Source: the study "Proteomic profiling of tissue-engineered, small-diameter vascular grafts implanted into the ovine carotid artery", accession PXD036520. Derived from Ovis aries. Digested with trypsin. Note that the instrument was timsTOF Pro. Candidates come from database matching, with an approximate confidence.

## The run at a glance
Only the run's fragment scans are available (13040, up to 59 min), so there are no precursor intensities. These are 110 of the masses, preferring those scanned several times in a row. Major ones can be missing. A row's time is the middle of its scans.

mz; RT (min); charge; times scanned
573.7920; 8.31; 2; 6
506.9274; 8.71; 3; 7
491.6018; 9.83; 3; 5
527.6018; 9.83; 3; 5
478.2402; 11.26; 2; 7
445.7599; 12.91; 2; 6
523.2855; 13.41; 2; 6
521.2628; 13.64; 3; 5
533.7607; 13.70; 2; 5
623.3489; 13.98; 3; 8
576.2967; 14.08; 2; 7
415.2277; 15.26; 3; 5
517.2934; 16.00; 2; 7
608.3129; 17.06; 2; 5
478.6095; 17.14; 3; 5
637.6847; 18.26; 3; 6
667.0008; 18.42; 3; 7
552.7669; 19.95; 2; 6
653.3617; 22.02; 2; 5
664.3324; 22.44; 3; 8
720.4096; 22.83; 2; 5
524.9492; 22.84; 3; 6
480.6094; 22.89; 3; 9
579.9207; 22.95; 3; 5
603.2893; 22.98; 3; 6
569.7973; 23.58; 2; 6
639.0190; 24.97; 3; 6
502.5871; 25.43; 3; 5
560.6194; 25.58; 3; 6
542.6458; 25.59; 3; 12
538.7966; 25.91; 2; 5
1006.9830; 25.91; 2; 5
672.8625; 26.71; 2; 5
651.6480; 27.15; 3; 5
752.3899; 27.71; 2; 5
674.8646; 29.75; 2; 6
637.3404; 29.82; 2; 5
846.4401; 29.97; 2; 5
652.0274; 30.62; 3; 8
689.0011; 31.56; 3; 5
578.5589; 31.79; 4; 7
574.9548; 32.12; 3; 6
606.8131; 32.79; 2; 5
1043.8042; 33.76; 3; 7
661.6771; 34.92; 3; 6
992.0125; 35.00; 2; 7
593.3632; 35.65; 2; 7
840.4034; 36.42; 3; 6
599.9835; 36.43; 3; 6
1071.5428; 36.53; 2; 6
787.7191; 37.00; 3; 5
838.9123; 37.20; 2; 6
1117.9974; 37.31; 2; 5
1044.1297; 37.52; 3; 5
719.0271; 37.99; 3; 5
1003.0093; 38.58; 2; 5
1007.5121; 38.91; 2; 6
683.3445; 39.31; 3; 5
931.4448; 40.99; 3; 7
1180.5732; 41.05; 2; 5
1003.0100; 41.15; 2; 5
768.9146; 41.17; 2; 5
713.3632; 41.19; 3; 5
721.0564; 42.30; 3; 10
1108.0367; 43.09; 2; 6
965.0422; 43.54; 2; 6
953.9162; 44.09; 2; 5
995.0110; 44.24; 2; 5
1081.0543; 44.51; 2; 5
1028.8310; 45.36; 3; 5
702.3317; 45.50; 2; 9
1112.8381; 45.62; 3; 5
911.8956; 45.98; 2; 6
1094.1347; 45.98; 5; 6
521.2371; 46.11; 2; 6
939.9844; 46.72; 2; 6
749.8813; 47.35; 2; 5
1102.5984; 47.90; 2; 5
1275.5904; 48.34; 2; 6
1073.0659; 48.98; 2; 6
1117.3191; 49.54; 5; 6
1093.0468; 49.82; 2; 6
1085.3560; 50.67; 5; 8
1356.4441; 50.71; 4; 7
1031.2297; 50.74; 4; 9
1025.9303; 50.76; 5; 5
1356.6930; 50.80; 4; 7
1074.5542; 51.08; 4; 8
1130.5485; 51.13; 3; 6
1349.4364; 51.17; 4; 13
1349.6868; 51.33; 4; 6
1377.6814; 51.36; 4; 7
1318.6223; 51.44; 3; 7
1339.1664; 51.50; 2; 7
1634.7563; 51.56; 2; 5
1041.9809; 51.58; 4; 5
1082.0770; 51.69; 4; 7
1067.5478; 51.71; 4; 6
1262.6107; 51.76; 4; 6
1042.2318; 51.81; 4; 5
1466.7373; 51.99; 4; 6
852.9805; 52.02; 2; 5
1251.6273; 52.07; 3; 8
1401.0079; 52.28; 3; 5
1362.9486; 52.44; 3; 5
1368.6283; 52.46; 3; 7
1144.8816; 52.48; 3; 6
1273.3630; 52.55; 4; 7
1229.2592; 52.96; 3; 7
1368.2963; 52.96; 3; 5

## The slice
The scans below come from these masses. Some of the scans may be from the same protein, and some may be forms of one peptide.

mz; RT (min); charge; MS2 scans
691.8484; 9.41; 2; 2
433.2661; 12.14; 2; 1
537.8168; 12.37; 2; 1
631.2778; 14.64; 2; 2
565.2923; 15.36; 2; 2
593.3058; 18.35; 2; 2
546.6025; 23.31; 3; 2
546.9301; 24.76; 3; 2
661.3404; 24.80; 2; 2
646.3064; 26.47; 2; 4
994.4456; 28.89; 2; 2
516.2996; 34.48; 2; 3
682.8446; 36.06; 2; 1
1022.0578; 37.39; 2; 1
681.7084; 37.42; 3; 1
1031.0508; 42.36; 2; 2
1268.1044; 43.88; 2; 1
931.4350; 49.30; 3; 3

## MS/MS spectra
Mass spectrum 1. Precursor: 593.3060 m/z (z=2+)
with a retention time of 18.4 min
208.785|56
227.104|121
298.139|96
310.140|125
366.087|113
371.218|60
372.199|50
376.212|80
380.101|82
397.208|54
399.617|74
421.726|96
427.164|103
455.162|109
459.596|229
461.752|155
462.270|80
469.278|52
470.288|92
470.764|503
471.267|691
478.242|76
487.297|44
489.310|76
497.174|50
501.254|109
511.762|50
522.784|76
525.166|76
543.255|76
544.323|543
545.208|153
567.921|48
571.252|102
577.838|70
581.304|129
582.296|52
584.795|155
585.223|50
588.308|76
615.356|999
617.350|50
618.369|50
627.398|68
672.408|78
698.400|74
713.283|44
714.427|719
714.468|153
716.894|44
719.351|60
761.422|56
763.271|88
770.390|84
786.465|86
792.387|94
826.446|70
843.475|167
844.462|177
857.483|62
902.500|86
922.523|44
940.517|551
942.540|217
Annotation: y4 (487.297), y5 +G (544.323), y6 +A (615.356), y7 +V (714.427), y8 +E (843.475), y9 +P (940.517), y9 2+ (470.764), b5 (571.252), y8-NH3 (826.446), y9-H2O (922.523), y9-H2O 2+ (461.752), b4-NH3 (455.162), a5 (543.255), precursor-NH3 2+ (584.795), internal PE (227.104), internal PEVA (397.208)
Possible peptides: {"MNPEVAGQLAR": "99%"}
From: Bcl-2-like protein 15 (JEQ12_000694, A0A6P3DYR4)

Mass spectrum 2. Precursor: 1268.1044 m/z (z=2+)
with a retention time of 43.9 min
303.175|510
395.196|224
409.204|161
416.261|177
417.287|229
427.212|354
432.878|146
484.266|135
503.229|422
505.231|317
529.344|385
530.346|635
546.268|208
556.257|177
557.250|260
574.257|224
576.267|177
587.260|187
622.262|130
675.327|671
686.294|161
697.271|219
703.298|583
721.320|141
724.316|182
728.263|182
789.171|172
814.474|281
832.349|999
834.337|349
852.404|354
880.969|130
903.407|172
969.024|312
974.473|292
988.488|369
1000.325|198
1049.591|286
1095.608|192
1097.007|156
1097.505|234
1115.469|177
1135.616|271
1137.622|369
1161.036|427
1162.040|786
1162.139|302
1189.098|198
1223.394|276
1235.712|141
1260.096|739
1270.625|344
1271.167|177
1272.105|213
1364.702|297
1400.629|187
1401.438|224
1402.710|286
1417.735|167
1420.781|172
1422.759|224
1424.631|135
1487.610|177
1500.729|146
Annotation: y3 +AGR (303.175), y4 +I (416.261), y5 +I (529.344), y8 +DVA (814.474), y11 +SSF (1135.616), y21 2+ (1097.007), y22 2+ +Q (1161.036), b4 (503.229), b5 +A (574.257), b6 +E (703.298), b7 +E (832.349), b10 +PDA (1115.469), b14 (1487.610), y14-H2O (1402.710), b5-H2O (556.257), b6-NH3 (686.294), a5 (546.268), y21 2+ isotope (1097.505)
Possible peptides: {"TLQC[Carbamidomethyl]AEEPDAGEVSSFDVAIIAGR": "99%"}
From: Bcl-2-like protein 15 (JEQ12_000694, A0A6P3DYR4)

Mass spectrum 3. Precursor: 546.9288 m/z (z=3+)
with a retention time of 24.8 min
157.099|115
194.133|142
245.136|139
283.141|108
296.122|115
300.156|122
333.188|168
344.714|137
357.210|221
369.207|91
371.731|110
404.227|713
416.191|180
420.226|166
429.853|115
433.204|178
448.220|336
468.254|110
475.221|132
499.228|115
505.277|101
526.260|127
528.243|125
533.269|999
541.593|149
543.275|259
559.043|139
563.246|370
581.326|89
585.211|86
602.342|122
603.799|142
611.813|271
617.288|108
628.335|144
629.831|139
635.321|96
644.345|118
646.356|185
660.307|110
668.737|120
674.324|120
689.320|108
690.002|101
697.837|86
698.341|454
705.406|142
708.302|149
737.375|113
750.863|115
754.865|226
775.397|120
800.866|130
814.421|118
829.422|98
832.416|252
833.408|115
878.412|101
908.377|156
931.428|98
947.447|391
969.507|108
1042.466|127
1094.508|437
Annotation: y3 +SAR (333.188), y4 +A (404.227), y5 +E (533.269), y6 +L (646.356), y7 +E (775.397), y8 +G (832.416), y9 +N[Deamidated] (947.447), y10 +F (1094.508), y11 2+ +K (611.813), y13 2+ +GD (697.837), b2 +ML (245.136), y6-H2O (628.335), y8-H2O (814.421), y12-H2O 2+ (660.307), y13-NH3 2+ (689.320), b5-NH3 (528.243), b6-H2O (674.324), internal GEL (300.156), internal GDKF (448.220)
Possible peptides: {"MLGDKFN[Deamidated]GELEASAR": "98%"}
From: Bcl-2-like protein 15 (JEQ12_000694, A0A6P3DYR4)

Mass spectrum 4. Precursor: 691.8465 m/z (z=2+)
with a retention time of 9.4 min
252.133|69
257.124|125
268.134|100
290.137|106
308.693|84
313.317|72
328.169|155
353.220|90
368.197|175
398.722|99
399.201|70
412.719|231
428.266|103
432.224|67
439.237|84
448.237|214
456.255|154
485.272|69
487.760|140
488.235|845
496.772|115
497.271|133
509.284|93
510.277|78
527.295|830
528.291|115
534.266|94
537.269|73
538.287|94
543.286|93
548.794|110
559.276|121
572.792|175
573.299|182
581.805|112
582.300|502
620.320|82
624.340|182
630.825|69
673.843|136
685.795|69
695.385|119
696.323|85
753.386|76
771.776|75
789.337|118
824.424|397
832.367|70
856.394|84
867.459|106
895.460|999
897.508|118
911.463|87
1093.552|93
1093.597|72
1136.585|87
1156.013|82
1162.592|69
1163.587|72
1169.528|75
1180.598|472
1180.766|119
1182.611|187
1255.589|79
Annotation: y3 +SPS (290.137), y5 +PT (488.235), y6 +A (559.276), y9 +PAE (856.394), b5 (456.255), b6 +A (527.295), b7 +P (624.340), b8 +A (695.385), b9 +E (824.424), b9 2+ (412.719), b10 +A (895.460), b10 2+ (448.237), b12 +PT (1093.552), b13 +S (1180.598), b4-NH3 (368.197), b5-NH3 (439.237), b6-H2O (509.284), b6-NH3 (510.277), b11-H2O 2+ (487.760), b12-H2O 2+ (538.287), b13-H2O (1162.592), b13-NH3 (1163.587), b13-H2O 2+ (581.805), b13-NH3 2+ (582.300), b14-NH3 2+ (630.825), internal AGQ (257.124)
Possible peptides: {"KAGQAAPAEAPTSPS": "99%"}
From: Hydroxysteroid 17-beta dehydrogenase 14 (HSD17B14, A0AC11C305)

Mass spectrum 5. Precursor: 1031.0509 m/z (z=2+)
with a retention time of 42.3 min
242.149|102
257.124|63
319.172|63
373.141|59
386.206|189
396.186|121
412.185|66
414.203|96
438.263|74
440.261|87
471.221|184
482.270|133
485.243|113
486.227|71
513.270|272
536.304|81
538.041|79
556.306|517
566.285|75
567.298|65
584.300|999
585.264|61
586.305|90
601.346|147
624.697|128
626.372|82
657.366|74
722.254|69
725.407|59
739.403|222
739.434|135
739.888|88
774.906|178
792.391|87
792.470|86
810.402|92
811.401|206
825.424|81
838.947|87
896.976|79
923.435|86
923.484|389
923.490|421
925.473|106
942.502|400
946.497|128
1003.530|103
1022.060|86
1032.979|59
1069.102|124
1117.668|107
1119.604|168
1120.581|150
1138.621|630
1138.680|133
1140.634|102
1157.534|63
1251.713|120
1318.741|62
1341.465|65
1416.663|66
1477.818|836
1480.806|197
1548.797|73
Annotation: y3 +GSR (319.172), y7 (657.366), y10 +PTS (942.502), y12 +PV (1138.621), y13 +L (1251.713), y15 +PE (1477.818), y15 2+ (739.403), y18 2+ +GAA (838.947), b6 (513.270), b7 +A (584.300), b9 +PE (810.402), b10 +L (923.484), b12 +PV (1119.604), y10-NH3 (925.473), b7-H2O (566.285), b9-H2O (792.391), a7 (556.306), precursor-H2O 2+ (1022.060), internal LAG (242.149), internal PELPV (536.304)
Possible peptides: {"GIVN[Deamidated]GAAPELPVPTSGPLAGSR": "85%"}
From: ATPase H+ transporting V1 subunit B2 (ATP6V1B2, A0AC11ANH9)

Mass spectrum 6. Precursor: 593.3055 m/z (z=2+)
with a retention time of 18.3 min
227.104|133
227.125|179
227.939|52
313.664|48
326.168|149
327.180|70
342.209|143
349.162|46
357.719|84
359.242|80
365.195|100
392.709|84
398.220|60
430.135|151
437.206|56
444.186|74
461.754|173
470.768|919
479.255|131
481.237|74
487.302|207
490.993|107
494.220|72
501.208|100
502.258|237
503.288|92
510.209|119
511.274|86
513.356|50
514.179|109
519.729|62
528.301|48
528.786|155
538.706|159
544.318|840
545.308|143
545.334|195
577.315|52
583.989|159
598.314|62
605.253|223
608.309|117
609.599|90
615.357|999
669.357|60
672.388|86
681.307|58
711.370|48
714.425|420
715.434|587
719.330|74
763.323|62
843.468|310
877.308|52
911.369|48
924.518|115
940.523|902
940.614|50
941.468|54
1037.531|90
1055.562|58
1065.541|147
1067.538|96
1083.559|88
The same precursor as scan 1 and at about the same time. The peaks in common include scan 1's y4, y5, y6, y7, y8, y9 and y9 2+.
Annotation: y3 +LAR (359.242), y4 +Q (487.302), y5 +G (544.318), y6 +A (615.357), y7 +V (714.425), y7 2+ (357.719), y8 +E (843.468), y9 +P (940.523), y9 2+ (470.768), y3-NH3 (342.209), y9-H2O 2+ (461.754), y10-NH3 (1037.531), b7-H2O (681.307), internal PE (227.104)
Possible peptides: {"MNPEVAGQLAR": "99%"}
From: Bcl-2-like protein 15 (JEQ12_000694, A0A6P3DYR4)

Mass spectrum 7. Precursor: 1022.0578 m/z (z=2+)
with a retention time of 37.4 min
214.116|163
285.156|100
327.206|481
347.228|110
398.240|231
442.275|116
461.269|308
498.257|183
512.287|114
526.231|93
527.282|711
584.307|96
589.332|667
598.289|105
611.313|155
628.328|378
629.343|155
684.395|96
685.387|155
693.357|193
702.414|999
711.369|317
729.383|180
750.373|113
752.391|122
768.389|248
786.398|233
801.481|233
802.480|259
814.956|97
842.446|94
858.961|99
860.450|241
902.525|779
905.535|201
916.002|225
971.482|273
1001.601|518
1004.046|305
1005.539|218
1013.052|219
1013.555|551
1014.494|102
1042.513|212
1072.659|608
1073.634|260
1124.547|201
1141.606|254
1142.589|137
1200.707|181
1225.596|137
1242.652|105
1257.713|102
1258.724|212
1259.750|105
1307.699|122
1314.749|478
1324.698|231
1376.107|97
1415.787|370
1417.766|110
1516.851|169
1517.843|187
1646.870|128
Annotation: y3 +TVK (347.228), y4 +N (461.269), y5 +Q (589.332), y6 +L (702.414), y7 +V (801.481), y8 +T (902.525), y9 +V (1001.601), y11 +QA (1200.707), y12 +G (1257.713), y13 +G (1314.749), y14 +T (1415.787), y15 +T (1516.851), y17 2+ +AE (858.961), b2 +NV (214.116), b3 +I (327.206), b4 +A (398.240), b5 +E (527.282), b6 +T (628.328), b7 +T (729.383), b8 +G (786.398), b10 +GQ (971.482), b11 +A (1042.513), b12 +V (1141.606), b13 +T (1242.652), y6-H2O (684.395), y6-NH3 (685.387), b6-NH3 (611.313), b7-H2O (711.369), b8-H2O (768.389), b12-NH3 (1124.547), b13-NH3 (1225.596), b14-NH3 (1324.698), precursor-H2O 2+ (1013.052), precursor-NH3 2+ (1013.555), y15 isotope (1517.843)
Possible peptides: {"NVIAETTGGQAVTVLQNTVK": "99%"}
From: Bcl-2-like protein 15 (JEQ12_000694, A0A6P3DYR4)

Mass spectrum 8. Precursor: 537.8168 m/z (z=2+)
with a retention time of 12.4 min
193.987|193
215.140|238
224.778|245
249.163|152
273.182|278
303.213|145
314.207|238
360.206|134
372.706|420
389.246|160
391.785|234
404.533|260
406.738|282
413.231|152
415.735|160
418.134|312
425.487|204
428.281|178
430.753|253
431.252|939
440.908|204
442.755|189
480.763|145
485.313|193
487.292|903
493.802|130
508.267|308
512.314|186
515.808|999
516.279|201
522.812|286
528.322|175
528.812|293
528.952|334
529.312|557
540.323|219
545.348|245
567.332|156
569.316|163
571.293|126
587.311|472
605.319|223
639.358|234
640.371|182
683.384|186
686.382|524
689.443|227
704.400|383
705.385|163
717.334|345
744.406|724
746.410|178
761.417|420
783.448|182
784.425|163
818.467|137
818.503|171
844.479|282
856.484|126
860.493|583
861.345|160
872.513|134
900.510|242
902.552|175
Annotation: y4 (545.348), y4 2+ (273.182), y6 +SE (761.417), y7 +V (860.493), y7 2+ (430.753), y8 2+ +L (487.292), b2 +TL (215.140), b3 +V (314.207), b7 (744.406), b8 +R (900.510), y4-NH3 (528.322), y6-NH3 2+ (372.706), a8 (872.513), precursor-H2O 2+ (528.812), precursor-NH3 2+ (529.312)
Possible peptides: {"TLVSETIRR": "99%"}
From: Hydroxysteroid 17-beta dehydrogenase 14 (HSD17B14, A0AC11C305)

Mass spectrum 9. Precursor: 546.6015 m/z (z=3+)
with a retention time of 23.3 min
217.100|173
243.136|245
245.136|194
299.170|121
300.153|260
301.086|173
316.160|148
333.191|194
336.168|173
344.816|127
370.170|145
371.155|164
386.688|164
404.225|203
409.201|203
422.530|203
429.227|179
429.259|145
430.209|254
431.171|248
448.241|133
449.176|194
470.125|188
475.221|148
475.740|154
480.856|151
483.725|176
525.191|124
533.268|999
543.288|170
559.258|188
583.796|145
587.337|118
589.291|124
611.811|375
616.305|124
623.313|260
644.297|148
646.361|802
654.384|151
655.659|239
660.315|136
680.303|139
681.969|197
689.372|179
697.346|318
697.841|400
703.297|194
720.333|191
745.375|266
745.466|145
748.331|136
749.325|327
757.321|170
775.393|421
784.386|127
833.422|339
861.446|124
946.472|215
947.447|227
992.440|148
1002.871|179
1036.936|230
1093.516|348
Against scan 3, this peptide measures about 0.98 Da lighter. Shared peaks include that scan's b2, y3, y4, y5, y6 and y7. Shifted by that mass, divided by the ion's charge: that scan's y9 to 946.472, y10 to 1093.516, y13 2+ to 697.346.
Annotation: y3 +SAR (333.191), y4 +A (404.225), y5 +E (533.268), y6 +L (646.361), y7 +E (775.393), y9 +NG (946.472), y10 +F (1093.516), y13 2+ +GDK (697.346), b2 +ML (245.136), b9 (992.440), y3-NH3 (316.160), y12-NH3 2+ (660.315), y14-NH3 2+ (745.375), b12-H2O 2+ (644.297)
Possible peptides: {"MLGDKFNGELEASAR": "99%"}
From: Bcl-2-like protein 15 (JEQ12_000694, A0A6P3DYR4)

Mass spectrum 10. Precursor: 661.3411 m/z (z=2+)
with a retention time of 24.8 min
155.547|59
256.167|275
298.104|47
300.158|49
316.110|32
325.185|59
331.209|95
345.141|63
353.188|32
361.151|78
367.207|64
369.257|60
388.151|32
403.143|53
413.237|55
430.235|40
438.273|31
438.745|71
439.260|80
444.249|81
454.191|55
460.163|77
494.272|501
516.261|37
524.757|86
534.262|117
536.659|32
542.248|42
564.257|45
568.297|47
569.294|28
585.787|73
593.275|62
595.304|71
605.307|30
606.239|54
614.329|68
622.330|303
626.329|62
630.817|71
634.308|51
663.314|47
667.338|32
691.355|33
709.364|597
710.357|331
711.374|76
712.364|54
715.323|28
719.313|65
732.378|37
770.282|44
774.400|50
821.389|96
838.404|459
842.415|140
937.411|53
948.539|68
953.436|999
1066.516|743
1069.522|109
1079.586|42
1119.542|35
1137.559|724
Annotation: y3 +GVR (331.209), y4 +Y (494.272), y5 +Q (622.330), y6 +S (709.364), y7 +E (838.404), y8 +D (953.436), y9 +L (1066.516), y10 +A (1137.559), b3 +ALA (256.167), y5-NH3 (605.307), y6-H2O (691.355), y7-NH3 (821.389), y9-H2O 2+ (524.757), y10-H2O (1119.542), b6-H2O (595.304), internal ALD (300.158), internal ESQ (345.141), internal LALD (413.237)
Possible peptides: {"ALALDESQYGVR": "99%"}
From: Hydroxysteroid 17-beta dehydrogenase 14 (HSD17B14, A0AC11C305)

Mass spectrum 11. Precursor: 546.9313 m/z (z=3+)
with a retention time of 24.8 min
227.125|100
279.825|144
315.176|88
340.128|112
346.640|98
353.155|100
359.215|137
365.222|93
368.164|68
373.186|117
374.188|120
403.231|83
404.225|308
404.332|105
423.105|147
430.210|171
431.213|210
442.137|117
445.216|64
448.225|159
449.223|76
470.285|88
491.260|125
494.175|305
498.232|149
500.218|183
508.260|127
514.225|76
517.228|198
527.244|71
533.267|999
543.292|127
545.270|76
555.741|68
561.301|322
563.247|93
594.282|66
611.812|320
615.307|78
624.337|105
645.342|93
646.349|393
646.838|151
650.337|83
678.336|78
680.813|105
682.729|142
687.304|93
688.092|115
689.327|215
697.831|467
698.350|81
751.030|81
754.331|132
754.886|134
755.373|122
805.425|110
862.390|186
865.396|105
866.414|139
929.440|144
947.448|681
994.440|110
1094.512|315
The same precursor as scan 3 and at about the same time. Shared peaks include scan 3's y4, y5, y6, y9, y10, y11 2+ and y13 2+.
Annotation: y4 (404.225), y5 +E (533.267), y6 +L (646.349), y9 +N[Deamidated]GE (947.448), y10 +F (1094.512), y11 2+ +K (611.812), y13 2+ +GD (697.831), b5 (545.270), y3-H2O (315.176), y9-H2O (929.440), y13-NH3 2+ (689.327), b2-H2O (227.125)
Possible peptides: {"MLGDKFN[Deamidated]GELEASAR": "95%"}
From: Bcl-2-like protein 15 (JEQ12_000694, A0A6P3DYR4)

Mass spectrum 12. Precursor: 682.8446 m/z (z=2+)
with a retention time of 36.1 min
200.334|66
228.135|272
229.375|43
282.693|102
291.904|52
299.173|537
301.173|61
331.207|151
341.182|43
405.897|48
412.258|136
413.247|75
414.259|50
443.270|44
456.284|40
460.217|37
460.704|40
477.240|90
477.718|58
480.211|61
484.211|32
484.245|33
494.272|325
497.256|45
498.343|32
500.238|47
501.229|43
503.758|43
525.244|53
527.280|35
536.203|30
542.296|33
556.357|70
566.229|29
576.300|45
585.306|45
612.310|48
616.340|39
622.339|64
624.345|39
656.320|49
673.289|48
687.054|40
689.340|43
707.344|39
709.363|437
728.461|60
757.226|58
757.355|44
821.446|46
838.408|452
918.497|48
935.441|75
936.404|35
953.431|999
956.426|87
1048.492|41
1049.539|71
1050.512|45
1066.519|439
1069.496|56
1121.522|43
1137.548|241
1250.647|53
Relative to scan 10, the neutral mass is about 43.01 Da heavier. Shared peaks include that scan's y3, y4, y5, y6, y7, y8, y9 and y10. Shifted by that mass: scan 10's b3 to 299.173.
Annotation: y3 +GVR (331.207), y4 +Y (494.272), y5 +Q (622.339), y6 +S (709.363), y7 +E (838.408), y8 +D (953.431), y9 +L (1066.519), y10 +A (1137.548), y11 +L (1250.647), b2 +[Carbamyl]-AL (228.135), b3 +A (299.173), b4 +L (412.258), b5 +D (527.280), b6 +E (656.320), y4-NH3 (477.240), y8-NH3 (936.404), y9-H2O (1048.492), y9-NH3 2+ (525.244)
Possible peptides: {"[Carbamyl]-ALALDESQYGVR": "85%"}
From: Hydroxysteroid 17-beta dehydrogenase 14 (HSD17B14, A0AC11C305)

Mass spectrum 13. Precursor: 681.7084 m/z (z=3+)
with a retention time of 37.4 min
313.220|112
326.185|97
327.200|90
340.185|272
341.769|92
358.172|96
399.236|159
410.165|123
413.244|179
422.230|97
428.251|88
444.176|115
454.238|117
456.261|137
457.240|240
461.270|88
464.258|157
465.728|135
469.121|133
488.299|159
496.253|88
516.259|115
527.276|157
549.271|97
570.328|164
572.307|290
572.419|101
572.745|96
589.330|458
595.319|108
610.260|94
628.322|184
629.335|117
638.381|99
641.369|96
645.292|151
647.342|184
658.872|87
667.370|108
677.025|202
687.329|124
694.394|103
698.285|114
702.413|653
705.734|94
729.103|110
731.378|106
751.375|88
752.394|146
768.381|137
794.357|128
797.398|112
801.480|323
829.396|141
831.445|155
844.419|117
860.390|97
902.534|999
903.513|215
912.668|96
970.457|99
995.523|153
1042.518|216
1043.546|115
Same neutral mass as scan 7, in a different charge state and at about the same time. Recurring here: scan 7's b5, b6, b11, y4, y5, y6, y7 and y8.
Annotation: y4 (461.270), y5 +Q (589.330), y6 +L (702.413), y7 +V (801.480), y8 +T (902.534), b3 +NVI (327.200), b5 +AE (527.276), b6 +T (628.322), b11 (1042.518), y5-NH3 (572.307), b8-H2O (768.381), internal LQNT (457.240)
Possible peptides: {"NVIAETTGGQAVTVLQNTVK": "90%"}
From: Bcl-2-like protein 15 (JEQ12_000694, A0A6P3DYR4)

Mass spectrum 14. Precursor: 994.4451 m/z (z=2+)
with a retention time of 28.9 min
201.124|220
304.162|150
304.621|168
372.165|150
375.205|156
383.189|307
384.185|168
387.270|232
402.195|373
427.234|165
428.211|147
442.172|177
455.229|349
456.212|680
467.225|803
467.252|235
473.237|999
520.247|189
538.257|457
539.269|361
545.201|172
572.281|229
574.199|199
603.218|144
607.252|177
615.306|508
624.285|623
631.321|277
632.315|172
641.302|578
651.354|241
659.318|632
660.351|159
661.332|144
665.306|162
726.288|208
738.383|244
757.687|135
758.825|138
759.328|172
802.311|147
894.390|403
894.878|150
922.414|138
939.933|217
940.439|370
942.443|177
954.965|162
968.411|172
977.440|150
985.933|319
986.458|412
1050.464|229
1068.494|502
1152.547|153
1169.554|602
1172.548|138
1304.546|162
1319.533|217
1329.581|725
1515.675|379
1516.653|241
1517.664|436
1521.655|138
Annotation: y2 +ER (304.162), y3 +Y (467.225), y4 +A (538.257), y5 +L (651.354), y6 +S (738.383), y8 +DS (940.439), y9 +Q (1068.494), y10 +T (1169.554), y11 +C[Carbamidomethyl] (1329.581), y12 +W (1515.675), y15 2+ +SNA (894.390), b2 +SL (201.124), b4 +SN (402.195), b5 +A (473.237), b6 +W (659.318), b14 (1521.655), y4-H2O (520.247), y8-H2O (922.414), b4-H2O (384.185), b5-H2O (455.229), b5-NH3 (456.212), b6-H2O (641.302), b7-NH3 (802.311), b12-H2O (1319.533), a6 (631.321), precursor-NH3 2+ (985.933), internal NAW (372.165)
Possible peptides: {"SLSNAWC[Carbamidomethyl]TQDSSLAYER": "99%"}
From: Bcl-2-like protein 15 (JEQ12_000694, A0A6P3DYR4)

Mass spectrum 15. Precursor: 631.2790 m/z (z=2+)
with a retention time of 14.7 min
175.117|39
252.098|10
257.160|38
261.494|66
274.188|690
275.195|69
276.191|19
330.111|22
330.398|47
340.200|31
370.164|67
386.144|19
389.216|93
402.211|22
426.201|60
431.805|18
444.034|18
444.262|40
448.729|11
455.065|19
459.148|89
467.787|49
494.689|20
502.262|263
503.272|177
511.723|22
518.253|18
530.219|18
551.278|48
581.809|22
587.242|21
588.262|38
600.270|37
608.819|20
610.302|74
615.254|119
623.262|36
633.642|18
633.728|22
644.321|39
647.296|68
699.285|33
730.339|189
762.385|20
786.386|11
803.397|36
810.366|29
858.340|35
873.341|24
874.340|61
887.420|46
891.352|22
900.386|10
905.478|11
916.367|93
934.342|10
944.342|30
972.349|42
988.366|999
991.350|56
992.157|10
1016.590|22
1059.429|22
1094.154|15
Annotation: y1 +R (175.117), y2 +V (274.188), y3 +D (389.216), y4 +E (518.253), y5 +E (647.296), y6 +R (803.397), y6 2+ (402.211), y8 2+ +VT (502.262), b4 (459.148), b5 +R (615.254), b7 +EE (873.341), b8 +D (988.366), b8 2+ (494.689), y2-NH3 (257.160), y6-NH3 (786.386), y7-NH3 (887.420), a3 (330.111), internal REED (530.219)
Possible peptides: {"C[Pyro-carbamidomethyl]DVTREEDVR": "75%"}
From: Hydroxysteroid 17-beta dehydrogenase 14 (HSD17B14, A0AC11C305), if the peptide is right

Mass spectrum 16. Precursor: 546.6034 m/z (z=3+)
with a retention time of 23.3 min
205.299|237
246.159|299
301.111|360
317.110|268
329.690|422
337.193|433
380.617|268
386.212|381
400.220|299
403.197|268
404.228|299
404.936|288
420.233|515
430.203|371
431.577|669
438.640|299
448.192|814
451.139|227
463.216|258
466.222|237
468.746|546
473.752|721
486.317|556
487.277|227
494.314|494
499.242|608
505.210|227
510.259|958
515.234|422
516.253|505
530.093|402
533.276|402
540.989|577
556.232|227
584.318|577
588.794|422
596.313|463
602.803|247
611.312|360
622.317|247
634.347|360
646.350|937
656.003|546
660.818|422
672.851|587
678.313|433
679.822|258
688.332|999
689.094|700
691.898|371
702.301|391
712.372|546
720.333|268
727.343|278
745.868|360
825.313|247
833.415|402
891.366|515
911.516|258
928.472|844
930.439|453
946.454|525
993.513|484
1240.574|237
Same precursor as scan 9 and at about the same time. Recurring here: that scan's y4, y5, y6 and y9.
Annotation: y2 +AR (246.159), y4 +AS (404.228), y5 +E (533.276), y6 +L (646.350), y9 +NGE (946.454), y11 2+ +KF (611.312), y4-H2O (386.212), y11-NH3 2+ (602.803), y13-H2O 2+ (688.332)
Possible peptides: {"MLGDKFNGELEASAR": "90%"}
From: Bcl-2-like protein 15 (JEQ12_000694, A0A6P3DYR4)

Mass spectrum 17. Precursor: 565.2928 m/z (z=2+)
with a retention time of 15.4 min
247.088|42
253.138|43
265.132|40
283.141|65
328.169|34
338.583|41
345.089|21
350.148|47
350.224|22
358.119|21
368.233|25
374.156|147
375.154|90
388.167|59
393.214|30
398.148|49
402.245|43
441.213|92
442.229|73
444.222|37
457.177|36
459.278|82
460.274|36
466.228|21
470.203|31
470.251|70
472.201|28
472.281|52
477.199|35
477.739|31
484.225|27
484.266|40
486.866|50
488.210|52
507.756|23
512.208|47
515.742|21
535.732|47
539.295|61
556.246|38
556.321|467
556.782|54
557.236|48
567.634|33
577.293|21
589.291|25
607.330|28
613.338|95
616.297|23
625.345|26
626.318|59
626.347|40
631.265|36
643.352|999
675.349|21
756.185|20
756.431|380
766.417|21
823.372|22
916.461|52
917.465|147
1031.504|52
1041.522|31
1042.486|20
Annotation: y3 +NIR (402.245), y5 +PG (556.321), y6 +S (643.352), y7 +I (756.431), y8 +C[Carbamidomethyl] (916.461), b3 +VNC[Carbamidomethyl] (374.156), y5-NH3 (539.295), y6-H2O (625.345), y6-NH3 (626.318), b4-NH3 (470.203), b5-H2O (556.246), b5-NH3 (557.236), precursor-NH3 2+ (556.782), internal NC[Carbamidomethyl]I (388.167)
Possible peptides: {"VNC[Carbamidomethyl]ISPGNIR": "99%"}
From: Hydroxysteroid 17-beta dehydrogenase 14 (HSD17B14, A0AC11C305)

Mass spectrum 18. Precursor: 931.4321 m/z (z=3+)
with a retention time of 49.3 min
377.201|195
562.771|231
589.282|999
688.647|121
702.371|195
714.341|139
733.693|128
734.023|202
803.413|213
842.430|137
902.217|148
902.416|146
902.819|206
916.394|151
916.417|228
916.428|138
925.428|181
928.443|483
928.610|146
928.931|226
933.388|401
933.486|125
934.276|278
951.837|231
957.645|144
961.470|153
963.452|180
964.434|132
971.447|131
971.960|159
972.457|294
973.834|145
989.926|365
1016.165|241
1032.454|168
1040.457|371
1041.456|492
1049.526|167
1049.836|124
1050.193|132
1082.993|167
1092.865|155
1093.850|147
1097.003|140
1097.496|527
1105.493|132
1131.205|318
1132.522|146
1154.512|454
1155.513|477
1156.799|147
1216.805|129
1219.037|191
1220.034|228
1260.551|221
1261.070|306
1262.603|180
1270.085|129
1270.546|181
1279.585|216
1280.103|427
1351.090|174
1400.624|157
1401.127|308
Annotation: none
Possible peptides: no reliable match

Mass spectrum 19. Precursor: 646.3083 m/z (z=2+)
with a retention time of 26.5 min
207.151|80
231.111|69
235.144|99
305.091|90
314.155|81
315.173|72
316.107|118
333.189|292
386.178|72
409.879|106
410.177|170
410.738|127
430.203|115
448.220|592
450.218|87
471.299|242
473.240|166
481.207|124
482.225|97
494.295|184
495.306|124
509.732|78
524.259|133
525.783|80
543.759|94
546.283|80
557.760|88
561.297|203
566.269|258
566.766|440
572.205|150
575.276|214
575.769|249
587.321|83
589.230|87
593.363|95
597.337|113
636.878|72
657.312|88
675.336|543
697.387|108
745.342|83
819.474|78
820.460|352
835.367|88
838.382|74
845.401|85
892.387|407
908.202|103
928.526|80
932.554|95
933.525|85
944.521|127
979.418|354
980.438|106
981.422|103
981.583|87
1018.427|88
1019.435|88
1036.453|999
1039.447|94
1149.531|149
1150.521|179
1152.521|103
Annotation: none
Possible peptides: no confident match

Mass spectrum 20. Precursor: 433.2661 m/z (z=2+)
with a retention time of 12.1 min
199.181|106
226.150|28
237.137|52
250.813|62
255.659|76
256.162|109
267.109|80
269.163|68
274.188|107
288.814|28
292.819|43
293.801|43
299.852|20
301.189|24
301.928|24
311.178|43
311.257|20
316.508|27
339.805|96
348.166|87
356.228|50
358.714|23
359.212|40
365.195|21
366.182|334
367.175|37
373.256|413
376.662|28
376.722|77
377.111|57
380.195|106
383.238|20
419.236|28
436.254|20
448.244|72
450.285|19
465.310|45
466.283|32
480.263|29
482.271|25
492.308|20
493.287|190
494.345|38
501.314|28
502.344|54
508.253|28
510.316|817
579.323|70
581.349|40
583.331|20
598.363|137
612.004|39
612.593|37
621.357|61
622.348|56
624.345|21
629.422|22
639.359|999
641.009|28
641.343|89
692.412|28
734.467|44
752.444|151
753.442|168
Annotation: y2 +VR (274.188), y3 +V (373.256), y4 +H (510.316), y4 2+ (255.659), y5 +E (639.359), y6 +L (752.444), y6 2+ (376.722), y3-NH3 (356.228), y4-H2O (492.308), y5-H2O 2+ (311.178), a2 (199.181), internal HV (237.137), internal EH (267.109), internal LEH (380.195)
Possible peptides: {"LLEHVVR": "99%"}
From: Bcl-2-like protein 15 (JEQ12_000694, A0A6P3DYR4)

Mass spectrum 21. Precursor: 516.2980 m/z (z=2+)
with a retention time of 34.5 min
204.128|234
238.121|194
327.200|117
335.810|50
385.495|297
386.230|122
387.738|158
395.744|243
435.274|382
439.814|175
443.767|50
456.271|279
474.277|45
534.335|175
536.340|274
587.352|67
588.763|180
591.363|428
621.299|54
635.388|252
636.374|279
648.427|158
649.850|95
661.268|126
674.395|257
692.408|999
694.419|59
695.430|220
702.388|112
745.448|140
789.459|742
Annotation: y3 +FLR (435.274), y4 +V (534.335), y5 +T (635.388), y6 +G (692.408), y7 +P (789.459), y6-H2O (674.395), y7-H2O 2+ (386.230)
Possible peptides: {"ELPGTVFLR": "99%"}
From: Hydroxysteroid 17-beta dehydrogenase 14 (HSD17B14, A0AC11C305)

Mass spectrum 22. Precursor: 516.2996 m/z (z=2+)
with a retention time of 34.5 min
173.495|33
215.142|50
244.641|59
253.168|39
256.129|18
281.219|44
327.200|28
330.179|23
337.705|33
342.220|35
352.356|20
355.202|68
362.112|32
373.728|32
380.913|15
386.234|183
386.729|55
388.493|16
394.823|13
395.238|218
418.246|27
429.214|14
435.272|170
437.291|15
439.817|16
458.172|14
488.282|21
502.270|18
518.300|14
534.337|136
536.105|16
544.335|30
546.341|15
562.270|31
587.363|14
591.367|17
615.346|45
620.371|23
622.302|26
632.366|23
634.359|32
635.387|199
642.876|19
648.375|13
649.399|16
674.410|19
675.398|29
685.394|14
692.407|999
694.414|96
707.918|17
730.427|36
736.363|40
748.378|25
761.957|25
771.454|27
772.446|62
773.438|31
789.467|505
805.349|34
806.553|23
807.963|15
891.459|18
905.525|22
Same precursor as scan 21 and at about the same time. Recurring here: that scan's y3, y4, y5, y6 and y7.
Annotation: y3 +FLR (435.272), y4 +V (534.337), y5 +T (635.387), y6 +G (692.407), y7 +P (789.467), y7 2+ (395.238), y3-NH3 (418.246), y6-H2O (674.410), y6-H2O 2+ (337.705), y7-H2O (771.454), y7-NH3 (772.446), y7-H2O 2+ (386.234), a2 (215.142), internal PGT (256.129), internal PGTVFL (615.346)
Possible peptides: {"ELPGTVFLR": "99%"}
From: Hydroxysteroid 17-beta dehydrogenase 14 (HSD17B14, A0AC11C305)

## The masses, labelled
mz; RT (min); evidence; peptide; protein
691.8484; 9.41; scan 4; KAGQAAPAEAPTSPS; HSD17B14
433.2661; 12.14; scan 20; LLEHVVR; Bcl-2-like protein 15 (A0A6P3DYR4)
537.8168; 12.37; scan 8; TLVSETIRR; HSD17B14
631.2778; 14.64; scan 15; C[Pyro-carbamidomethyl]DVTREEDVR (uncertain); HSD17B14, if the peptide is right
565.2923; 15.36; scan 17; VNC[Carbamidomethyl]ISPGNIR; HSD17B14
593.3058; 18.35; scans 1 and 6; MNPEVAGQLAR; Bcl-2-like protein 15 (A0A6P3DYR4)
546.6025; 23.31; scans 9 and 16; MLGDKFNGELEASAR; Bcl-2-like protein 15 (A0A6P3DYR4)
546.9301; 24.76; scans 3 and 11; MLGDKFN[Deamidated]GELEASAR; Bcl-2-like protein 15 (A0A6P3DYR4)
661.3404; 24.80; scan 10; ALALDESQYGVR; HSD17B14
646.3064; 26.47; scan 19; unlabelled; -
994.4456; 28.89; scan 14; SLSNAWC[Carbamidomethyl]TQDSSLAYER; Bcl-2-like protein 15 (A0A6P3DYR4)
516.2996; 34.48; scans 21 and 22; ELPGTVFLR; HSD17B14
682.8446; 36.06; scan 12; [Carbamyl]-ALALDESQYGVR; HSD17B14
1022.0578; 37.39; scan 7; NVIAETTGGQAVTVLQNTVK; Bcl-2-like protein 15 (A0A6P3DYR4)
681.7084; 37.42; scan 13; NVIAETTGGQAVTVLQNTVK; Bcl-2-like protein 15 (A0A6P3DYR4)
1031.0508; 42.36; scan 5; GIVN[Deamidated]GAAPELPVPTSGPLAGSR; ATP6V1B2
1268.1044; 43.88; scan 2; TLQC[Carbamidomethyl]AEEPDAGEVSSFDVAIIAGR; Bcl-2-like protein 15 (A0A6P3DYR4)
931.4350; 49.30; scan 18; unlabelled; -

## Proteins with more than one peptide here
- Scans 1, 2, 3, 6, 7, 9, 11, 13, 14, 16 and 20: 6 peptides of Bcl-2-like protein 15 (JEQ12_000694, A0A6P3DYR4). These scans cover residues 33-56, 59-110 and 119-136 of its 163 residues.
- Scans 4, 8, 10, 12, 17, 21 and 22: 5 peptides of Hydroxysteroid 17-beta dehydrogenase 14 (HSD17B14, A0AC11C305). These scans cover residues 52-60, 71-79, 167-188 and 256-270 of its 270 residues. Scan 15 may belong here too.